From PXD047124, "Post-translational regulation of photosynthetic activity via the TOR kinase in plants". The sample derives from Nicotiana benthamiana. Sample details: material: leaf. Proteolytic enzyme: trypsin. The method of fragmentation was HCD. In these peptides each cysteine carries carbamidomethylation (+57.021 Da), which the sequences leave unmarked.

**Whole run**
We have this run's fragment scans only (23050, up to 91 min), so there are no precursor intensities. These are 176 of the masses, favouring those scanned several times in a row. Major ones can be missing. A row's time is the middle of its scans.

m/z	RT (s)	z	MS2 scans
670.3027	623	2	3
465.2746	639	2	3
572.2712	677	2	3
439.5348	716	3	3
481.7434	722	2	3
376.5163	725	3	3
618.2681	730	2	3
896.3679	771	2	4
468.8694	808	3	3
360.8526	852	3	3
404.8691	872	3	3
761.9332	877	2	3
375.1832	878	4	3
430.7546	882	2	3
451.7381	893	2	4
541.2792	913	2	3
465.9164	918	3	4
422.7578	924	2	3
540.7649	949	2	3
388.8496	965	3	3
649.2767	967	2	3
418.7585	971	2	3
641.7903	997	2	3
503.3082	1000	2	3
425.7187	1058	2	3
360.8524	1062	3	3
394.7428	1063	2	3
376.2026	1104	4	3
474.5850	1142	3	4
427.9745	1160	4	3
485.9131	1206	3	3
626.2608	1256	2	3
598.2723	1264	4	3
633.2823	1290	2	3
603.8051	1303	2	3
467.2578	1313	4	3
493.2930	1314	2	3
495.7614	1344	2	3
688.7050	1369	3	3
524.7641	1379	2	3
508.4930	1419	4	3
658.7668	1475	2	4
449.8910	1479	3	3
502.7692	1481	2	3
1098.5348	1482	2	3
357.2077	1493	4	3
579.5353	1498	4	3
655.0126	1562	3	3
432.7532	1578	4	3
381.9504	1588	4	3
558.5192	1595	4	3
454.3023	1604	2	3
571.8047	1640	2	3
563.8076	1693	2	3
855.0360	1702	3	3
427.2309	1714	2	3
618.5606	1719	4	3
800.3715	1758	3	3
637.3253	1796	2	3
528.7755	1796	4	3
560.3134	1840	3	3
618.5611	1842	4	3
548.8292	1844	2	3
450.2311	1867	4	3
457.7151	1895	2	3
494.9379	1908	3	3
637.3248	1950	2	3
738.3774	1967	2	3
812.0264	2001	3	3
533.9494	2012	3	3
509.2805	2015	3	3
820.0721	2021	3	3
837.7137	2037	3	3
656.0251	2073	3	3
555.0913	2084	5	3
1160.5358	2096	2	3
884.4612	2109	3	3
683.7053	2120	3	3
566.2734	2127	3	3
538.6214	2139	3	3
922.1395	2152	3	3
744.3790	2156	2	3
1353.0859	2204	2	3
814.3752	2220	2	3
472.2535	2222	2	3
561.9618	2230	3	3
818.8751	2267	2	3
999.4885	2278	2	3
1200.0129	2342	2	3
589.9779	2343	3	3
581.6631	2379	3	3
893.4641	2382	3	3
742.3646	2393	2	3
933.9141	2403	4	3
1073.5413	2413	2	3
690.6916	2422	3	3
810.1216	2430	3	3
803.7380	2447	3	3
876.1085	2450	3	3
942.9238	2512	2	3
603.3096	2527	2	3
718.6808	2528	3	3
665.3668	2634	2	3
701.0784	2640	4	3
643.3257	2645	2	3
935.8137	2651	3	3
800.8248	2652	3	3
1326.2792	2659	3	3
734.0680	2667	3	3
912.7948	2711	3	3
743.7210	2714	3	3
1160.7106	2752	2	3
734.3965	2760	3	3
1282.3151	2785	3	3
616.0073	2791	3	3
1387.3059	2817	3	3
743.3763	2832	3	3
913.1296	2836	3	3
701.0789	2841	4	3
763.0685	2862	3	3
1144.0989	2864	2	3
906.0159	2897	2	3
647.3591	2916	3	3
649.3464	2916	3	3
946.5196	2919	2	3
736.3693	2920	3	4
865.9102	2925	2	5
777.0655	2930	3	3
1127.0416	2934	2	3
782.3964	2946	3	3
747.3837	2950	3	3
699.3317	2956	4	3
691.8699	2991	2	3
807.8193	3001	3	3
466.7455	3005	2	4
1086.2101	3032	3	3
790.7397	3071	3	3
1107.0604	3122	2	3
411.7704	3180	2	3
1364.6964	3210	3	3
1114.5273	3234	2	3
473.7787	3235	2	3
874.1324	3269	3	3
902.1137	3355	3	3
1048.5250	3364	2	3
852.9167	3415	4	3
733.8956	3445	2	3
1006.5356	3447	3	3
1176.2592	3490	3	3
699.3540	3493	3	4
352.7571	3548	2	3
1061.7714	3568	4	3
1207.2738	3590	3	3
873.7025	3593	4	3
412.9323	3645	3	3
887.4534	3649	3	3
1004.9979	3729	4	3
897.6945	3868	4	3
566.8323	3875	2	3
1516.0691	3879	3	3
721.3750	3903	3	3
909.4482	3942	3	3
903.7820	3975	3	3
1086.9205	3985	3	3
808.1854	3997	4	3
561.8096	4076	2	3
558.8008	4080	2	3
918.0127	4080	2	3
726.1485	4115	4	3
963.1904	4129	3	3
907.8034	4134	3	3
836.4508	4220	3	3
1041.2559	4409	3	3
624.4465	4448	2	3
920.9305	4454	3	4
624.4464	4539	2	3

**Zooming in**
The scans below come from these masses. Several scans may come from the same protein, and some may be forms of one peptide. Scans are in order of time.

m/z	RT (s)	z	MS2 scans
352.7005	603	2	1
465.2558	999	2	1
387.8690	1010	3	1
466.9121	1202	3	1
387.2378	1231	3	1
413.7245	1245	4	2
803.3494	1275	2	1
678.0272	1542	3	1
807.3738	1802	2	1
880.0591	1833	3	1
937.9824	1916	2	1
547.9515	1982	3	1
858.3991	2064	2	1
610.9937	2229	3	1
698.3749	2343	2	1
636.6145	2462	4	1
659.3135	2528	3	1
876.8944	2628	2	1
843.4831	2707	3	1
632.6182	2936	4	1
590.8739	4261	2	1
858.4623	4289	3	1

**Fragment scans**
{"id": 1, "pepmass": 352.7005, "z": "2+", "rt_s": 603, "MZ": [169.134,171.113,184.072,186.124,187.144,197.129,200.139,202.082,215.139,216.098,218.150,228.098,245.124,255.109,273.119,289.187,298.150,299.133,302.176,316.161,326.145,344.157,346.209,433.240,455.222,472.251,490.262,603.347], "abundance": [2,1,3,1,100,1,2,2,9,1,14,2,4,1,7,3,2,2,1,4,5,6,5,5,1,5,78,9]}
Peaks accounted for:
mz,ion
218.150,y2+ +AK
289.187,y3+ +A
346.209,y4+ +G
433.240,y5+ +S
490.262,y6+ +G
603.347,y7+ +L
302.176,y7++
215.139,b2+ +TL
200.139,y2-H2O+
472.251,y6-H2O+
197.129,b2-H2O+
187.144,a2+
171.113,int. LG
184.072,int. GSG-H2O
202.082,int. GSG
216.098,int. SGA
273.119,int. GSGA
Likeliest peptide: TLGSGAAK
Assignment confidence: 99%
Could also be: -

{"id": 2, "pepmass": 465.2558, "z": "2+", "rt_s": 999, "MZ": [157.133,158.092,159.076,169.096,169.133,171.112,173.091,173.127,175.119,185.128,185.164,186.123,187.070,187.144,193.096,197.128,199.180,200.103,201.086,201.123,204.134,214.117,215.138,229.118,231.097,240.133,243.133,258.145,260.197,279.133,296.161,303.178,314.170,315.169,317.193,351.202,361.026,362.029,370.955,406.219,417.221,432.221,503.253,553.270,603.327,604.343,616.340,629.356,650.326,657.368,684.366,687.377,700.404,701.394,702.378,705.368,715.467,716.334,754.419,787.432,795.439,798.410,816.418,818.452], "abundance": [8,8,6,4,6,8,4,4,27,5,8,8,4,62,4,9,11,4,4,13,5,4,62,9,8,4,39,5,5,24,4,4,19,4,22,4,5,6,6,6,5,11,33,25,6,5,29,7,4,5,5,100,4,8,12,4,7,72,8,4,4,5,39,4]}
Peaks accounted for:
mz,ion
175.119,y1+ +R
317.193,y3+ +AA
432.221,y4+ +D
503.253,y5+ +A
616.340,y6+ +L
687.377,y7+ +A
816.418,y8+ +E
243.133,b2+ +IE
314.170,b3+ +A
158.092,y1-NH3+
798.410,y8-H2O+
296.161,b3-H2O+
215.138,a2+
157.133,int. AL-CO
159.076,int. AD-CO
173.091,int. EA-CO
185.128,int. AL
187.070,int. AD
201.086,int. EA
Likeliest peptide: IEALADAAR
Assignment confidence: 99%
Could also be: -

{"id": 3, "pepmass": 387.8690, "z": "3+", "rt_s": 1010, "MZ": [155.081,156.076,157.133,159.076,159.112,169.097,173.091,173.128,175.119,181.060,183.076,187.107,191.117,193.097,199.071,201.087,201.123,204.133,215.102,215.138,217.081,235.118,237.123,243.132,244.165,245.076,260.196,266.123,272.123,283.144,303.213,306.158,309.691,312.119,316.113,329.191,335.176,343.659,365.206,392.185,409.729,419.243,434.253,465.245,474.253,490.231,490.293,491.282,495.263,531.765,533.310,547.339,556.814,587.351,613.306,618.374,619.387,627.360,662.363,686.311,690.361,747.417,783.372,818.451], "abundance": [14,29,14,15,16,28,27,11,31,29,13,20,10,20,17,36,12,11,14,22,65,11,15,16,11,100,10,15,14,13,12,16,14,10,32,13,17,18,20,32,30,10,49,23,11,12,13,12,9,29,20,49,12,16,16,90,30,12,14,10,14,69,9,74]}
Peaks accounted for:
mz,ion
303.213,y2+ +RK
434.253,y3+ +M
547.339,y4+ +L
618.374,y5+ +A
309.691,y5++
747.417,y6+ +E
818.451,y7+ +A
409.729,y7++
474.253,y8++ +E
531.765,y9++ +D
215.102,b2+ +VD
365.206,y6-H2O++
465.245,y8-H2O++
187.107,a2+
272.123,int. AEA
316.113,int. DEA
Likeliest peptide: VDEAEALMRK
Assignment confidence: 99%
Could also be: -

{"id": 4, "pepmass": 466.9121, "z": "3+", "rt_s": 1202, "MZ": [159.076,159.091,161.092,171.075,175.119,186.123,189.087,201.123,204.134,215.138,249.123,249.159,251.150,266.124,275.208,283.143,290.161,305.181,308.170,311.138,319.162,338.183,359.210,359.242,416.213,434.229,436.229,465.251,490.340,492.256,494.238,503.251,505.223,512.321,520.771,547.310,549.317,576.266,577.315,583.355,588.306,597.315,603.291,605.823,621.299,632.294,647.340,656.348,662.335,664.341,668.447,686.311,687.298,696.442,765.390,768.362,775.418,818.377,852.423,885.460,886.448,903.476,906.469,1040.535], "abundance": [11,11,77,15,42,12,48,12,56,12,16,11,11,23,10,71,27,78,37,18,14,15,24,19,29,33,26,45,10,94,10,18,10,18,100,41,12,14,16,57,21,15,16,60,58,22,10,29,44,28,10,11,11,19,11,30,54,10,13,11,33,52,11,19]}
Peaks accounted for:
mz,ion
204.134,y2+ +GK
305.181,y3+ +T
547.310,y5+ +IE
662.335,y6+ +D
775.418,y7+ +L
903.476,y8+ +Q
1040.535,y9+ +H
520.771,y9++
577.315,y10++ +L
605.823,y11++ +G
656.348,y12++ +T
189.087,b2+ +ST
852.423,b8+
186.123,y2-H2O+
416.213,y4-H2O+
885.460,y8-H2O+
886.448,y8-NH3+
597.315,y11-NH3++
647.340,y12-H2O++
171.075,b2-H2O+
161.092,a2+
159.076,int. TG
251.150,int. LH
266.124,int. HQ
308.170,int. GLH
436.229,int. GLHQ
494.238,int. HQLD
Likeliest peptide: STGLHQLDIETGK
Assignment confidence: 99%
Could also be: -

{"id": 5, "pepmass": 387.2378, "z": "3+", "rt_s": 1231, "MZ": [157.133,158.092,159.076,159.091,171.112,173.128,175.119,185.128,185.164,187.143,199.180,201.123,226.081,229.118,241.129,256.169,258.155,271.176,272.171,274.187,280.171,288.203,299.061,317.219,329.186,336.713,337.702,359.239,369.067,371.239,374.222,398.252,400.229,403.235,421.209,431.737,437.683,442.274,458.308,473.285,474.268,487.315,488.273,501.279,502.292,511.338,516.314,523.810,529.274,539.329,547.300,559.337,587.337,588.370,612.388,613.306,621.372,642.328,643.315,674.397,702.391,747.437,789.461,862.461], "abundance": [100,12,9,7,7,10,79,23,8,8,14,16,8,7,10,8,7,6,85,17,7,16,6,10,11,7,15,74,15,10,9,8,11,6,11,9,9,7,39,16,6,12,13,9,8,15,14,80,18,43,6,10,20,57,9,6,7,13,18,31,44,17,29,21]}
Peaks accounted for:
mz,ion
175.119,y1+ +R
288.203,y2+ +L
359.239,y3+ +A
458.308,y4+ +V
621.372,y5+ +Y
789.461,y7+ +PA
473.285,y8++ +R
523.810,y9++ +T
371.239,b3+ +LTR
539.329,b5+ +PA
702.391,b6+ +Y
158.092,y1-NH3+
271.176,y2-NH3+
187.143,a2+
511.338,a5+
674.397,a6+
Likeliest peptide: LTRPAYVALR
Assignment confidence: 99%
Could also be: -

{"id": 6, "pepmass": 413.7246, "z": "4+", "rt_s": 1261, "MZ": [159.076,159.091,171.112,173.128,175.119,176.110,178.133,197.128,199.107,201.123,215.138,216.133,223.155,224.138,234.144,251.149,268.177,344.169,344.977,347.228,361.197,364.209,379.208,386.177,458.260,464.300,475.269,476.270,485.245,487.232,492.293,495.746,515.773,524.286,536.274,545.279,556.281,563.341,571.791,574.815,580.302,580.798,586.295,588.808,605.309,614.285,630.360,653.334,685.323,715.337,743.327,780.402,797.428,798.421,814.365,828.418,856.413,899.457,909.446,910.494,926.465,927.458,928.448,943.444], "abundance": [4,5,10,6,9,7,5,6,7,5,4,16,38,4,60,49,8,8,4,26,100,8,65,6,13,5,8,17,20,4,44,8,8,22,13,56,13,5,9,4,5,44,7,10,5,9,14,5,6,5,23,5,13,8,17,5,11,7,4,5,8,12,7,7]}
Peaks accounted for:
mz,ion
234.144,y2+ +SK
347.228,y3+ +L
476.270,y4+ +E
605.309,y5+ +E
495.746,y8++ +RND
545.279,y9++ +V
580.798,y10++ +A
251.149,b2+ +HI
379.208,b3+ +Q
492.293,b4+ +L
524.286,b9++
588.808,b10++ +E
653.334,b11++ +E
216.133,y2-H2O+
458.260,y4-H2O+
487.232,y8-NH3++
536.274,y9-H2O++
571.791,y10-H2O++
361.197,b3-H2O+
475.269,b4-NH3+
515.773,b9-NH3++
223.155,a2+
464.300,a4+
171.112,int. AV
173.128,int. LS-CO
201.123,int. LS
386.177,int. RND
485.245,int. VRND
Likeliest peptide: HIQLAVRNDEELSK
Assignment confidence: 99%
Could also be: -

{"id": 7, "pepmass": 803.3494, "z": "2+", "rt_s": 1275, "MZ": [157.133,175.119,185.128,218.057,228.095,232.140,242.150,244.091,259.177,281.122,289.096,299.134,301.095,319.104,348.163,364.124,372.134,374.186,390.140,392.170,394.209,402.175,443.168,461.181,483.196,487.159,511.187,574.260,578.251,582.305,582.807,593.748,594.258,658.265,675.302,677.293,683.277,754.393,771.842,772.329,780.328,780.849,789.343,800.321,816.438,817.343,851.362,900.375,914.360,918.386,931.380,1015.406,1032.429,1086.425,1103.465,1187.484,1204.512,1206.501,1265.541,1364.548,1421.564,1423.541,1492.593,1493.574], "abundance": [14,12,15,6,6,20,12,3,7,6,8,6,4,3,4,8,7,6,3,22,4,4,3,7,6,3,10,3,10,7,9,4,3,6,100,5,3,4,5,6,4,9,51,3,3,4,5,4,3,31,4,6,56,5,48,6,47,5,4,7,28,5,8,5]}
Peaks accounted for:
mz,ion
175.119,y1+ +R
232.140,y2+ +G
392.170,y3+ +C
578.251,y4+ +W
675.302,y5+ +P
789.343,y6+ +N
918.386,y7+ +E
1032.429,y8+ +N
1103.465,y9+ +A
1204.512,y10+ +T
1364.548,y11+ +C
1421.564,y12+ +G
1492.593,y13+ +A
185.128,b2+ +IA
242.150,b3+ +G
402.175,b4+ +C
574.260,b6+ +TA
817.343,b8+ +NE
900.375,y7-H2O+
1015.406,y8-NH3+
1187.484,y10-NH3+
800.321,b8-NH3+
914.360,b9-NH3+
157.133,a2+
374.186,a4+
218.057,int. GC
244.091,int. NE
289.096,int. AGC
301.095,int. GCT-H2O
319.104,int. GCT
390.140,int. AGCT
Likeliest peptide: IAGCTANENPWCGR
Assignment confidence: 99%
Could also be: -

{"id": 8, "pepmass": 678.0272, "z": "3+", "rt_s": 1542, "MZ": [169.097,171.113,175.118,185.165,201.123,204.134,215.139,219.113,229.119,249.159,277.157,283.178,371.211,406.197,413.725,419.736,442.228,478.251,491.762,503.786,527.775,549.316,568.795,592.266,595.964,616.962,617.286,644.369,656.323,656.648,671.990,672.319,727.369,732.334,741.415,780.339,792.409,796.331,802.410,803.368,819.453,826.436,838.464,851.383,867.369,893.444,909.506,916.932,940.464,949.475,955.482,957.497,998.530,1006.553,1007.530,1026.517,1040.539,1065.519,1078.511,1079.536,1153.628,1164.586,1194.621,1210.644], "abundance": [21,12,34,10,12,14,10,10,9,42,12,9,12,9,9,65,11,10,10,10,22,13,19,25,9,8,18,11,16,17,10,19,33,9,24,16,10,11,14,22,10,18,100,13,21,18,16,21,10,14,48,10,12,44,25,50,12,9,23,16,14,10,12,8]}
Peaks accounted for:
mz,ion
644.369,y6+
741.415,y7+ +P
371.211,y7++
838.464,y8+ +P
419.736,y8++
909.506,y9+ +A
1006.553,y10+ +P
503.786,y10++
727.369,b6+
826.436,b7+ +V
413.725,b7++
955.482,b8+ +E
478.251,b8++
1026.517,b9+ +A
1194.621,b11+ +PA
998.530,a9+
442.228,int. LAQE
Likeliest peptide: ERLAQEVEAPAPPPISAEK
Assignment confidence: 90%
Could also be: -

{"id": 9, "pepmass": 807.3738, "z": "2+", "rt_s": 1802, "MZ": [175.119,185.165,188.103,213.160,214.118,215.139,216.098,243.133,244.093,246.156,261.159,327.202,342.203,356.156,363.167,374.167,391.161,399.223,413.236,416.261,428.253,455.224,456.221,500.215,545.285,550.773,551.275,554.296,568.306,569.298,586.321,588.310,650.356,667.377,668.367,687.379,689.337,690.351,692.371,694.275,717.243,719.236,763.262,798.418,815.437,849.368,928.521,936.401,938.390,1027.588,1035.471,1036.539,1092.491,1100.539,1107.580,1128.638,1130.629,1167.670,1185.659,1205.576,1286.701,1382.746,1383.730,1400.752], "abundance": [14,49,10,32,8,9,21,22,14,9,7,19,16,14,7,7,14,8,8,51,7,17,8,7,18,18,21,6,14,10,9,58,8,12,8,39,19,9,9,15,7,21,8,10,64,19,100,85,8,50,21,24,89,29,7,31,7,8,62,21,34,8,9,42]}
Peaks accounted for:
mz,ion
175.119,y1+ +R
545.285,y4+ +PLC
689.337,y6+ +GS
849.368,y7+ +C
936.401,y8+ +S
1035.471,y9+ +V
1092.491,y10+ +G
1205.576,y11+ +L
244.093,b3-H2O+
391.161,b4-H2O+
Likeliest peptide: SSSFLGVSCGSPLCR
Assignment confidence: 99%
Could also be: -
Likely interfering peptide: IVNTGTVLQVGDGIAR [z=2] - b2+ 213.160, y2+ 246.156, b3+ 327.202, y4+ 416.261, b4+ 428.253, b6+ 586.321, y6+ 588.310, y7+ 687.379, y8+ 815.437, y9+ 928.521, y10+ 1027.588, y11+ 1128.638, y12+ 1185.659, y13+ 1286.701, y14+ 1400.752

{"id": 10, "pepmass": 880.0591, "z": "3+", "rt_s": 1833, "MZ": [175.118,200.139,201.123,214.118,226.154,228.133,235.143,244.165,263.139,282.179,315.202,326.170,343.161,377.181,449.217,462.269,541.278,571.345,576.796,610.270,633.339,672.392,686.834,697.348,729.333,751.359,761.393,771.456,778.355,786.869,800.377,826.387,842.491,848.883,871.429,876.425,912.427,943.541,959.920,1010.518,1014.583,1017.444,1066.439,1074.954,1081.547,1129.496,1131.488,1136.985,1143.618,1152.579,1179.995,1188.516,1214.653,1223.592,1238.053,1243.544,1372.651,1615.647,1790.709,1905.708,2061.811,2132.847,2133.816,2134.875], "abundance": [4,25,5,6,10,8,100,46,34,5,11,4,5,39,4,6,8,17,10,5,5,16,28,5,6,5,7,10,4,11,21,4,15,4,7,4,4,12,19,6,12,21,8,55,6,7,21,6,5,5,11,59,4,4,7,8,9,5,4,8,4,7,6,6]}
Peaks accounted for:
mz,ion
244.165,y2+ +PK
315.202,y3+ +A
462.269,y4+ +F
633.339,y6+ +GN
761.393,y7+ +Q
876.425,y8+ +D
1372.651,y12+
686.834,y12++
751.359,y13++ +E
786.869,y14++ +A
959.920,y16++ +CW
1017.444,y17++ +D
1074.954,y18++ +D
1131.488,y19++ +I
1188.516,y20++ +N
1238.053,y21++ +V
263.139,b2+ +YV
377.181,b3+ +N
1066.439,b8+
226.154,y2-H2O+
778.355,y14-NH3++
1179.995,y20-NH3++
235.143,a2+
200.139,int. NI-CO
214.118,int. VN
228.133,int. NI
343.161,int. NID
Likeliest peptide: YVNIDDCWAEPQRDDQGNFAPK
Assignment confidence: 99%
Could also be: -

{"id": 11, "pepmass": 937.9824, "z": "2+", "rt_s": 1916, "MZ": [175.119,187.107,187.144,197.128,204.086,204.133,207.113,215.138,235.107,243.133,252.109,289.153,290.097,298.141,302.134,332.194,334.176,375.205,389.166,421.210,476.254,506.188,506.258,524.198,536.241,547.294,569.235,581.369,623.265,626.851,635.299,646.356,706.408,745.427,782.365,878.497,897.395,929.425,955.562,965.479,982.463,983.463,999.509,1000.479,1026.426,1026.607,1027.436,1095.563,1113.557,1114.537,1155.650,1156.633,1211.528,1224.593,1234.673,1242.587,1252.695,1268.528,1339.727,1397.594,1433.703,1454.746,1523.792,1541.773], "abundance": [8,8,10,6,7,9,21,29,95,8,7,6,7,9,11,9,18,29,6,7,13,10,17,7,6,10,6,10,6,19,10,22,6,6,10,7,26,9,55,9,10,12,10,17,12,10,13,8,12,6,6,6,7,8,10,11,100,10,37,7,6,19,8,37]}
Peaks accounted for:
mz,ion
375.205,y3+ +PMK
476.254,y4+ +T
547.294,y5+ +A
646.356,y6+ +V
745.427,y7+ +V
955.562,y9+ +PL
1026.607,y10+ +A
1155.650,y11+ +E
1252.695,y12+ +P
626.851,y12++
1339.727,y13+ +S
1454.746,y14+ +D
1541.773,y15+ +S
235.107,b2+ +YA
334.176,b3+ +V
421.210,b4+ +S
536.241,b5+ +D
623.265,b6+ +S
1234.673,y12-H2O+
1523.792,y15-H2O+
207.113,a2+
187.107,int. VS
290.097,int. SDS
298.141,int. PEA
302.134,int. VSD
389.166,int. VSDS
581.369,int. PLVVAT
Likeliest peptide: YAVSDSPEAPLVVATPMK
Assignment confidence: 99%
Could also be: -

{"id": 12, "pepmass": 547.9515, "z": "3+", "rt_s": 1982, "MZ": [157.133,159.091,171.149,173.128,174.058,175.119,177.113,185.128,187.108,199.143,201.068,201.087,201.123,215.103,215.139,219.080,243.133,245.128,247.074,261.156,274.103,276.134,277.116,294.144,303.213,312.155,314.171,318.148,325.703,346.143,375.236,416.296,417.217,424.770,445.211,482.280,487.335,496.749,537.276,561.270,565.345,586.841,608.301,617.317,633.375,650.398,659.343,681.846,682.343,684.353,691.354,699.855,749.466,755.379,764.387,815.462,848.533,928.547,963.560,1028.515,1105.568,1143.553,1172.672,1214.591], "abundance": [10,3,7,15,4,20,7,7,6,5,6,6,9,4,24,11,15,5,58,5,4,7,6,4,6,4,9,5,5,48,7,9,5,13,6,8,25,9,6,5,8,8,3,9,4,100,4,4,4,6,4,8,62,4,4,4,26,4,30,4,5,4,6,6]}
Peaks accounted for:
mz,ion
294.144,y2+ +QF
1028.515,y9+
1143.553,y10+ +D
1214.591,y11+ +A
699.855,y13++ +AL
764.387,y14++ +E
243.133,b2+ +IE
314.171,b3+ +A
684.353,b7+
755.379,b8+ +A
276.134,y2-H2O+
277.116,y2-NH3+
691.354,y13-NH3++
215.139,a2+
Likeliest peptide: IEALADAAREHGLQF as its M+1 isotope
Assignment confidence: 90%
Could also be: -

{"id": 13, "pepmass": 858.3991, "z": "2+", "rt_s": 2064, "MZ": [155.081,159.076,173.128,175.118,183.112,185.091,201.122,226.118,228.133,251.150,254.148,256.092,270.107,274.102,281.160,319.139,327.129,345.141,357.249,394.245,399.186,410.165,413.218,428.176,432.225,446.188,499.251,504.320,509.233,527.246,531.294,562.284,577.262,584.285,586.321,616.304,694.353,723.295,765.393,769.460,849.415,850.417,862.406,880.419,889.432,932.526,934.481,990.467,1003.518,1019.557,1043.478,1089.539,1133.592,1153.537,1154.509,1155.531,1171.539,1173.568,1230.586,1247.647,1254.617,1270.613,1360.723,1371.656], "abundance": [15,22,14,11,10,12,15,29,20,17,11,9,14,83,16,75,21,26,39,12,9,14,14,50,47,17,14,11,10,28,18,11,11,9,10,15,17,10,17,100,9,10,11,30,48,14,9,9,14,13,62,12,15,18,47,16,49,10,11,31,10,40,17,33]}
Peaks accounted for:
mz,ion
319.139,y2+ +HY
432.225,y3+ +L
531.294,y4+ +V
694.353,y5+ +Y
765.393,y6+ +A
880.419,y7+ +D
1043.478,y8+ +Y
1171.539,y9+ +Q
1270.613,y10+ +V
1371.656,y11+ +T
159.076,b2+ +TG
274.102,b3+ +D
345.141,b4+ +A
446.188,b5+ +T
862.406,y7-H2O+
1153.537,y9-H2O+
1154.509,y9-NH3+
577.262,y9-H2O++
256.092,b3-H2O+
327.129,b4-H2O+
428.176,b5-H2O+
527.246,b6-H2O+
173.128,int. TV-CO
183.112,int. TV-H2O
201.122,int. TV
228.133,int. VQ
251.150,int. LH
Likeliest peptide: TGDATVQYDAYVLHY
Assignment confidence: 99%
Could also be: -
Likely interfering peptide: GPAMINNSYPPAFPLK [z=2] - b2+ 155.081, b3+ 226.118, y3+ 357.249, y4+ 504.320, b6+ 584.285, y7+ 769.460, y8+ 932.526, y9+ 1019.557, y10+ 1133.592, y11+ 1247.647, y12+ 1360.723

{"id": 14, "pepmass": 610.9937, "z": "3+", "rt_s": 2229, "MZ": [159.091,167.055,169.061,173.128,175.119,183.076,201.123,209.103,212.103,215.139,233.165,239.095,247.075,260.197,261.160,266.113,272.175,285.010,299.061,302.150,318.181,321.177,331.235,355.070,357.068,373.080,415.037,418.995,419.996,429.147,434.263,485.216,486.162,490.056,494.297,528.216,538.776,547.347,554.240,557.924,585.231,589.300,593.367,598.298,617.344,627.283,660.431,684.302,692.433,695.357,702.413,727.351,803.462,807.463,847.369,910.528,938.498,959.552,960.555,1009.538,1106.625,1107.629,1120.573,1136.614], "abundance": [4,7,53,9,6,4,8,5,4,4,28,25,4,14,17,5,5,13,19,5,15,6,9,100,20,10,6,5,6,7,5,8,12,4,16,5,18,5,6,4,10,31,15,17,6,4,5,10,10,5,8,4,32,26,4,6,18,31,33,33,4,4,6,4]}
Peaks accounted for:
mz,ion
321.177,y3+ +SSK
434.263,y4+ +I
547.347,y5+ +I
660.431,y6+ +L
910.528,y8+ +SY
1136.614,y10+ +PE
617.344,y11++ +P
209.103,b2+ +AH
485.216,b4+ +FE
598.298,b5+ +I
695.357,b6+ +P
Likeliest peptide: AHFEIPPESYLIISSK
Assignment confidence: 90%
Could also be: -

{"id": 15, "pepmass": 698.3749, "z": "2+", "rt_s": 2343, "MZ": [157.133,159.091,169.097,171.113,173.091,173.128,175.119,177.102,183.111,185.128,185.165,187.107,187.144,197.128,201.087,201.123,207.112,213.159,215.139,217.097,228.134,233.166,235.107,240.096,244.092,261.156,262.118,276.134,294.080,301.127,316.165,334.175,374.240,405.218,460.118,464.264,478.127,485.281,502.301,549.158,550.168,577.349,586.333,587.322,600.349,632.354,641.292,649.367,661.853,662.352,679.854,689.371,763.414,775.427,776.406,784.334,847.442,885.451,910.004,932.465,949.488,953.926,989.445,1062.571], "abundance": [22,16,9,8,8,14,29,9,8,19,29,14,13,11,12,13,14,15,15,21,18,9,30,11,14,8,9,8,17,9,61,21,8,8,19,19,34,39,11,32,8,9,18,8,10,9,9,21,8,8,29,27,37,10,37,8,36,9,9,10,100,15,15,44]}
Peaks accounted for:
mz,ion
374.240,y3+ +QVK
502.301,y4+ +Q
649.367,y5+ +F
763.414,y6+ +N
949.488,y7+ +W
1062.571,y8+ +I
235.107,b2+ +FS
334.175,b3+ +V
932.465,y7-NH3+
217.097,b2-H2O+
316.165,b3-H2O+
207.112,a2+
689.371,precursor-H2O++
159.091,imm W
Likeliest peptide: FSVIWNFQQVK
Assignment confidence: 99%
Could also be: -

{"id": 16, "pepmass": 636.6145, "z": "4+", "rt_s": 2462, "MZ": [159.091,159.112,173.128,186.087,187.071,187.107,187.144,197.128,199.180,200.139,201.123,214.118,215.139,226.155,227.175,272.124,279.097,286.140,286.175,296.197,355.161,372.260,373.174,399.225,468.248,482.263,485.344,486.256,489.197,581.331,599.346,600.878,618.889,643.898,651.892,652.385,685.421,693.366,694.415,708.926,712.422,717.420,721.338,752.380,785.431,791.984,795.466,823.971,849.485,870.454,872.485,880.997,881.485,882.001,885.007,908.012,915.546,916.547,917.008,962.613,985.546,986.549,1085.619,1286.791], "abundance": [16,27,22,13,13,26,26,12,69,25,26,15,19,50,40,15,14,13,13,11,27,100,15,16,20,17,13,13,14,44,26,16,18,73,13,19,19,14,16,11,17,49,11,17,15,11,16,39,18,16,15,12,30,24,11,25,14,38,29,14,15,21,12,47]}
Peaks accounted for:
mz,ion
372.260,y3+ +PKK
485.344,y4+ +L
962.613,y8+
1286.791,y11+ +PNI
643.898,y11++
717.420,y12++ +M[Oxidation]
795.466,y14++ +GV
823.971,y15++ +G
880.997,y16++ +N
227.175,b2+ +LL
399.225,b4+ +GD
599.346,b6+ +VT
712.422,b7+ +I
685.421,y12-CH4SO++
872.485,y16-NH3++
908.012,y17-NH3++
581.331,b6-H2O+
694.415,b7-H2O+
199.180,a2+
173.128,int. VT-CO
186.087,int. AN
187.144,int. TI-CO
197.128,int. TI-H2O
201.123,int. VT
214.118,int. GGV
215.139,int. TI
226.155,int. PK
272.124,int. GDV
286.140,int. LGD
286.175,int. TIA
373.174,int. GDVT
Likeliest peptide: LLGDVTIANGGVM[Oxidation]PNIHNLLLPKK
Assignment confidence: 99%
Could also be: -

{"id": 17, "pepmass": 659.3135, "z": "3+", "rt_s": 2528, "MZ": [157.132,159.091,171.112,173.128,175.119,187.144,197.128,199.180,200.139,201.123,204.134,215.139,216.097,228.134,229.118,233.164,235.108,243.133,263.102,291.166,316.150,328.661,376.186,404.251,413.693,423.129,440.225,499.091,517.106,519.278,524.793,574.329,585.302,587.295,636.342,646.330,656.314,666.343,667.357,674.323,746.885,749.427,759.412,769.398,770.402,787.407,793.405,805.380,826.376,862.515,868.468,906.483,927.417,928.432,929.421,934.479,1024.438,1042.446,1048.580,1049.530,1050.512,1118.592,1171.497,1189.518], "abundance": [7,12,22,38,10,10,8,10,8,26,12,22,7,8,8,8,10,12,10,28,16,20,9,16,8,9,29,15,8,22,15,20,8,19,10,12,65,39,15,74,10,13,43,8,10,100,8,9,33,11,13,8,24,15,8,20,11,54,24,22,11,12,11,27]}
Peaks accounted for:
mz,ion
204.134,y2+ +GK
291.166,y3+ +S
404.251,y4+ +L
519.278,y5+ +D
666.343,y6+ +F
826.376,y7+ +C
413.693,y7++
927.417,y8+ +T
1042.446,y9+ +D
1189.518,y10+ +F
440.225,b4+
587.295,b5+ +F
674.323,b6+ +S
787.407,b7+ +L
934.479,b8+ +F
1024.438,y9-H2O+
1171.497,y10-H2O+
656.314,b6-H2O+
328.661,b6-H2O++
769.398,b7-H2O+
646.330,a6+
759.412,a7+
906.483,a8+
173.128,int. SL-CO
201.123,int. SL
229.118,int. DL
235.108,int. FS
263.102,int. DF
316.150,int. DLS
376.186,int. LFD
423.129,int. CFD
Likeliest peptide: RAPDFSLFDTCFDLSGK
Assignment confidence: 99%
Could also be: -

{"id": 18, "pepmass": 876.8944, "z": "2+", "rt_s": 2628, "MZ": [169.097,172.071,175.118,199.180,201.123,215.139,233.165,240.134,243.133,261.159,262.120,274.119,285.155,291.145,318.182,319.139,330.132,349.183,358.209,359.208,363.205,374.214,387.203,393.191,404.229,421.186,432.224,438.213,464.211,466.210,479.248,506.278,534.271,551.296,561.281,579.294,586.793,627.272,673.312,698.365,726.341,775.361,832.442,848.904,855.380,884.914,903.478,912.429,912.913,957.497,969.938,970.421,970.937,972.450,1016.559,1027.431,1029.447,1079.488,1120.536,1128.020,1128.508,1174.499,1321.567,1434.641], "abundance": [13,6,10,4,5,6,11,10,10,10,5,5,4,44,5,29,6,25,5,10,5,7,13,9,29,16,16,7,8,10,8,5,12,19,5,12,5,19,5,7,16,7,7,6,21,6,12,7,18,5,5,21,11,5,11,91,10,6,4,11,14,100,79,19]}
Peaks accounted for:
mz,ion
175.118,y1+ +R
349.183,y3+ +SS
464.211,y4+ +D
627.272,y5+ +Y
726.341,y6+ +V
855.380,y7+ +E
970.421,y8+ +D
1027.431,y9+ +G
1174.499,y10+ +F
1321.567,y11+ +F
1434.641,y12+ +L
172.071,b3+ +GGG
319.139,b4+ +F
432.224,b5+ +L
579.294,b6+ +F
561.281,b6-H2O+
291.145,a4+
404.229,a5+
551.296,a6+
233.165,int. FL-CO
261.159,int. FL
262.120,int. GGF
318.182,int. GFL
Likeliest peptide: GGGFLFFGDEVYDSSR
Assignment confidence: 99%
Could also be: -

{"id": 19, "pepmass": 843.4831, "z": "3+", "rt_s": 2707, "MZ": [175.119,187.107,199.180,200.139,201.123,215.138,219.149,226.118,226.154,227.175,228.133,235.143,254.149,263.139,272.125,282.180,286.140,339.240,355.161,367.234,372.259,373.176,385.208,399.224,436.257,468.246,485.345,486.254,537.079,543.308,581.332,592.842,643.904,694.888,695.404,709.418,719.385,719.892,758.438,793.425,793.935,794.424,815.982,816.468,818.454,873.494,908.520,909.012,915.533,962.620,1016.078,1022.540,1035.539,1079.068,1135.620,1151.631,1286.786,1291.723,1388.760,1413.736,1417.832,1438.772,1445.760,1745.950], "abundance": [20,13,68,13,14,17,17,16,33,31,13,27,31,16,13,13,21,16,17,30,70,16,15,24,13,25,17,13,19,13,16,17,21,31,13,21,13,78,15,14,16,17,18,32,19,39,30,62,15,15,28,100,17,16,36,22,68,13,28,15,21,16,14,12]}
Compared with scan 16, the neutral mass is about 15.00 Da lighter. The peaks in common include that scan's b2+, b4+, y3+, y4+, y8+, y11+ and y11++. Shifted by that mass, divided by the ion's charge: scan 16's y16++ to 873.494.
Peaks accounted for:
mz,ion
372.259,y3+ +PKK
485.345,y4+ +L
962.620,y8+
1286.786,y11+ +PNI
643.904,y11++
1417.832,y12+ +M
709.418,y12++
815.982,y15++ +GGV
1745.950,y16+ +N[Deamidated]
873.494,y16++
909.012,y17++ +A
1016.078,y19++ +TI
1151.631,y22++ +GDV
227.175,b2+ +LL
399.224,b4+ +GD
1022.540,b20++
581.332,b6-H2O+
199.180,a2+
200.139,int. NI-CO
201.123,int. VT
215.138,int. TI
226.154,int. PK
228.133,int. NI
272.125,int. GDV
286.140,int. LGD
339.240,int. LPK
385.208,int. LGDV
Likeliest peptide: LLGDVTIAN[Deamidated]GGVMPNIHNLLLPKK
Assignment confidence: 80%
Could also be: -

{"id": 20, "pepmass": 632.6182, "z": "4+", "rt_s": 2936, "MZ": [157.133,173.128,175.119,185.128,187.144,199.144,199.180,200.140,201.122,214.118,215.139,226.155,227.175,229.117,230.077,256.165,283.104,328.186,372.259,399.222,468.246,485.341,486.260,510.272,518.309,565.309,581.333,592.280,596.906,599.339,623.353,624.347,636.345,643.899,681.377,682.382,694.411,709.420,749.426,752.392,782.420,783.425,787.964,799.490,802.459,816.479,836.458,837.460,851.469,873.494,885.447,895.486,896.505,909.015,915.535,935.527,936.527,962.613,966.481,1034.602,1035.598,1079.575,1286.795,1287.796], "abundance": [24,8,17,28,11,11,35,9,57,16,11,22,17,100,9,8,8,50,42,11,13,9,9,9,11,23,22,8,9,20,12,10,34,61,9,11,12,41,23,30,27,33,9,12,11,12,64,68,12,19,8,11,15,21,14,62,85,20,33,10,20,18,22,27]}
Compared with scan 16, the neutral mass is about 15.99 Da lighter. Shared peaks include scan 16's b2+, b4+, b6+, y3+, y4+, y8+, y11+ and y11++. Shifted by that mass, divided by the ion's charge: scan 16's y12++ to 709.420.
Peaks accounted for:
mz,ion
372.259,y3+ +PKK
485.341,y4+ +L
962.613,y8+
1286.795,y11+ +PNI
643.899,y11++
709.420,y12++ +M
227.175,b2+ +LL
399.222,b4+ +GD
599.339,b6+ +VT
581.333,b6-H2O+
694.411,b7-H2O+
199.180,a2+
214.118,int. GGV
1287.796,y11+ M+1
Likeliest peptide: LLGDVTIANGGVMPNIHNLLLPKK
Assignment confidence: 90%
Could also be: -

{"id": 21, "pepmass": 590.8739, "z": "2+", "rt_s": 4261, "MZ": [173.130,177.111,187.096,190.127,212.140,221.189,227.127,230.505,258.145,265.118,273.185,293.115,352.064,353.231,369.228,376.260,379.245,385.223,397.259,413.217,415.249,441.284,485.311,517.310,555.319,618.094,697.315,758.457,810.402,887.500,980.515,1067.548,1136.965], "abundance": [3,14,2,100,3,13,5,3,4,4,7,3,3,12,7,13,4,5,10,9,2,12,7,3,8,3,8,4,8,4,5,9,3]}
Peaks accounted for: no ion series assigned
Likeliest peptide: no reliable match

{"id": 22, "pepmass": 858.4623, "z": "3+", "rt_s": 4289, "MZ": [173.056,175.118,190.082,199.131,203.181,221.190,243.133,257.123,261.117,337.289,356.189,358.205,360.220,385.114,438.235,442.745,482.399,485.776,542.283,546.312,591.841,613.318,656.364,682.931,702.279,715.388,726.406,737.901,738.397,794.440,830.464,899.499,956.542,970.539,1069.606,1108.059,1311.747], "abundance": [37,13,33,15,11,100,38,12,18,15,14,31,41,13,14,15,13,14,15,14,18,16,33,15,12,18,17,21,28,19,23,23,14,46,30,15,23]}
Peaks accounted for:
mz,ion
190.082,y2+ +GN
261.117,y3+ +A
356.189,b5+
715.388,b8+ +PVY
899.499,b10+ +LA
970.539,b11+ +A
1069.606,b12+ +V
1311.747,b14+ +LE
173.056,y2-NH3+
257.123,int. GAGA
Likeliest peptide: VGAGAPVYLAAVLEYLAAEVLELAGN
Assignment confidence: 90%
Could also be: -

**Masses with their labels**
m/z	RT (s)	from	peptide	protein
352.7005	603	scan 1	TLGSGAAK	Histone H2A (A0A1U7YHX2)
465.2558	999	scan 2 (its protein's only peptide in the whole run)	IEALADAAR	Large ribosomal subunit protein uL18c (A0A1U7YGV0) (rests on one peptide)
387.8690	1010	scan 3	VDEAEALMRK	Luc7-like protein 3 isoform X1 (A0A1S3ZDR7)
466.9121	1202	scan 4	STGLHQLDIETGK	Protein CYPRO4 (A0A1U7VXM5)
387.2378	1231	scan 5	LTRPAYVALR	Protein ASPARTIC PROTEASE IN GUARD CELL 2-like (A0A1U7WAF0)
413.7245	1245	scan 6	HIQLAVRNDEELSK	Histone H2A (A0A1U7YHX2)
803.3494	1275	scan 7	IAGCTANENPWCGR	Xyloglucan endotransglucosylase/hydrolase (A0A1S4CBM6)
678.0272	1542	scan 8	ERLAQEVEAPAPPPISAEK	Luc7-like protein 3 isoform X1 (A0A1S3ZDR7)
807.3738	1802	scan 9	SSSFLGVSCGSPLCR	Protein ASPARTIC PROTEASE IN GUARD CELL 2-like (A0A1U7WAF0)
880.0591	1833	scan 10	YVNIDDCWAEPQRDDQGNFAPK	a variant or close relative of Alpha-galactosidase (A0A1U7XCL5)
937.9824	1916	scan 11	YAVSDSPEAPLVVATPMK	Protein CYPRO4 (A0A1U7VXM5)
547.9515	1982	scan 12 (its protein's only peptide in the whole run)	IEALADAAREHGLQF as its M+1 isotope	Large ribosomal subunit protein uL18c (A0A1U7YGV0) (rests on one peptide)
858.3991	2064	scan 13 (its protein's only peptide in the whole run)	TGDATVQYDAYVLHY	Dirigent protein (A0A1U7XU07) (rests on one peptide)
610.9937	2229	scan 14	AHFEIPPESYLIISSK	Aspartic proteinase Asp1 (A0A1U7VPJ7)
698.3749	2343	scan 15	FSVIWNFQQVK	Protein CYPRO4 (A0A1U7VXM5)
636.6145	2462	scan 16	LLGDVTIANGGVM[Oxidation]PNIHNLLLPKK	Histone H2A (A0A1U7YHX2)
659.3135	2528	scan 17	RAPDFSLFDTCFDLSGK	Protein ASPARTIC PROTEASE IN GUARD CELL 2-like (A0A1U7WAF0)
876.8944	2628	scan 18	GGGFLFFGDEVYDSSR	Aspartic proteinase Asp1 (A0A1U7VPJ7)
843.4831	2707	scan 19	LLGDVTIAN[Deamidated]GGVMPNIHNLLLPKK (uncertain)	Histone H2A (A0A1U7YHX2), if the peptide is right
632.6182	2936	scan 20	LLGDVTIANGGVMPNIHNLLLPKK	Histone H2A (A0A1U7YHX2)
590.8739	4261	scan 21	unknown	-
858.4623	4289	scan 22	VGAGAPVYLAAVLEYLAAEVLELAGN	Histone H2A (A0A1U7YHX2)

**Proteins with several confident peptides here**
- Scans 1, 6, 16, 20 and 22: 4 peptides of Histone H2A (LOC104249036, A0A1U7YHX2, Nicotiana sylvestris). These scans cover residues 7-14, 45-70 and 84-121 of its 133 residues. Scan 19 may belong here too.
- Scans 2 and 12: 2 peptides of Large ribosomal subunit protein uL18c (LOC104248729, A0A1U7YGV0, Nicotiana sylvestris). These scans cover residues 193-207 of its 207 residues.
- Scans 3 and 8: 2 peptides of Luc7-like protein 3 isoform X1 (LOC107785654, A0A1S3ZDR7, Nicotiana tabacum). These scans cover residues 109-127 and 154-163 of its 359 residues.
- Scans 4, 11 and 15: 3 peptides of Protein CYPRO4 (LOC104222906, A0A1U7VXM5, Nicotiana sylvestris). These scans cover residues 334-346, 561-571 and 609-626 of its 642 residues.
- Scans 5, 9 and 17: 3 peptides of Protein ASPARTIC PROTEASE IN GUARD CELL 2-like (LOC104225501, A0A1U7WAF0, Nicotiana sylvestris). These scans cover residues 197-211, 379-388 and 400-416 of its 491 residues.
- Scans 14 and 18: 2 peptides of Aspartic proteinase Asp1 (LOC104218158, A0A1U7VPJ7, Nicotiana sylvestris). These scans cover residues 234-249 and 360-375 of its 433 residues.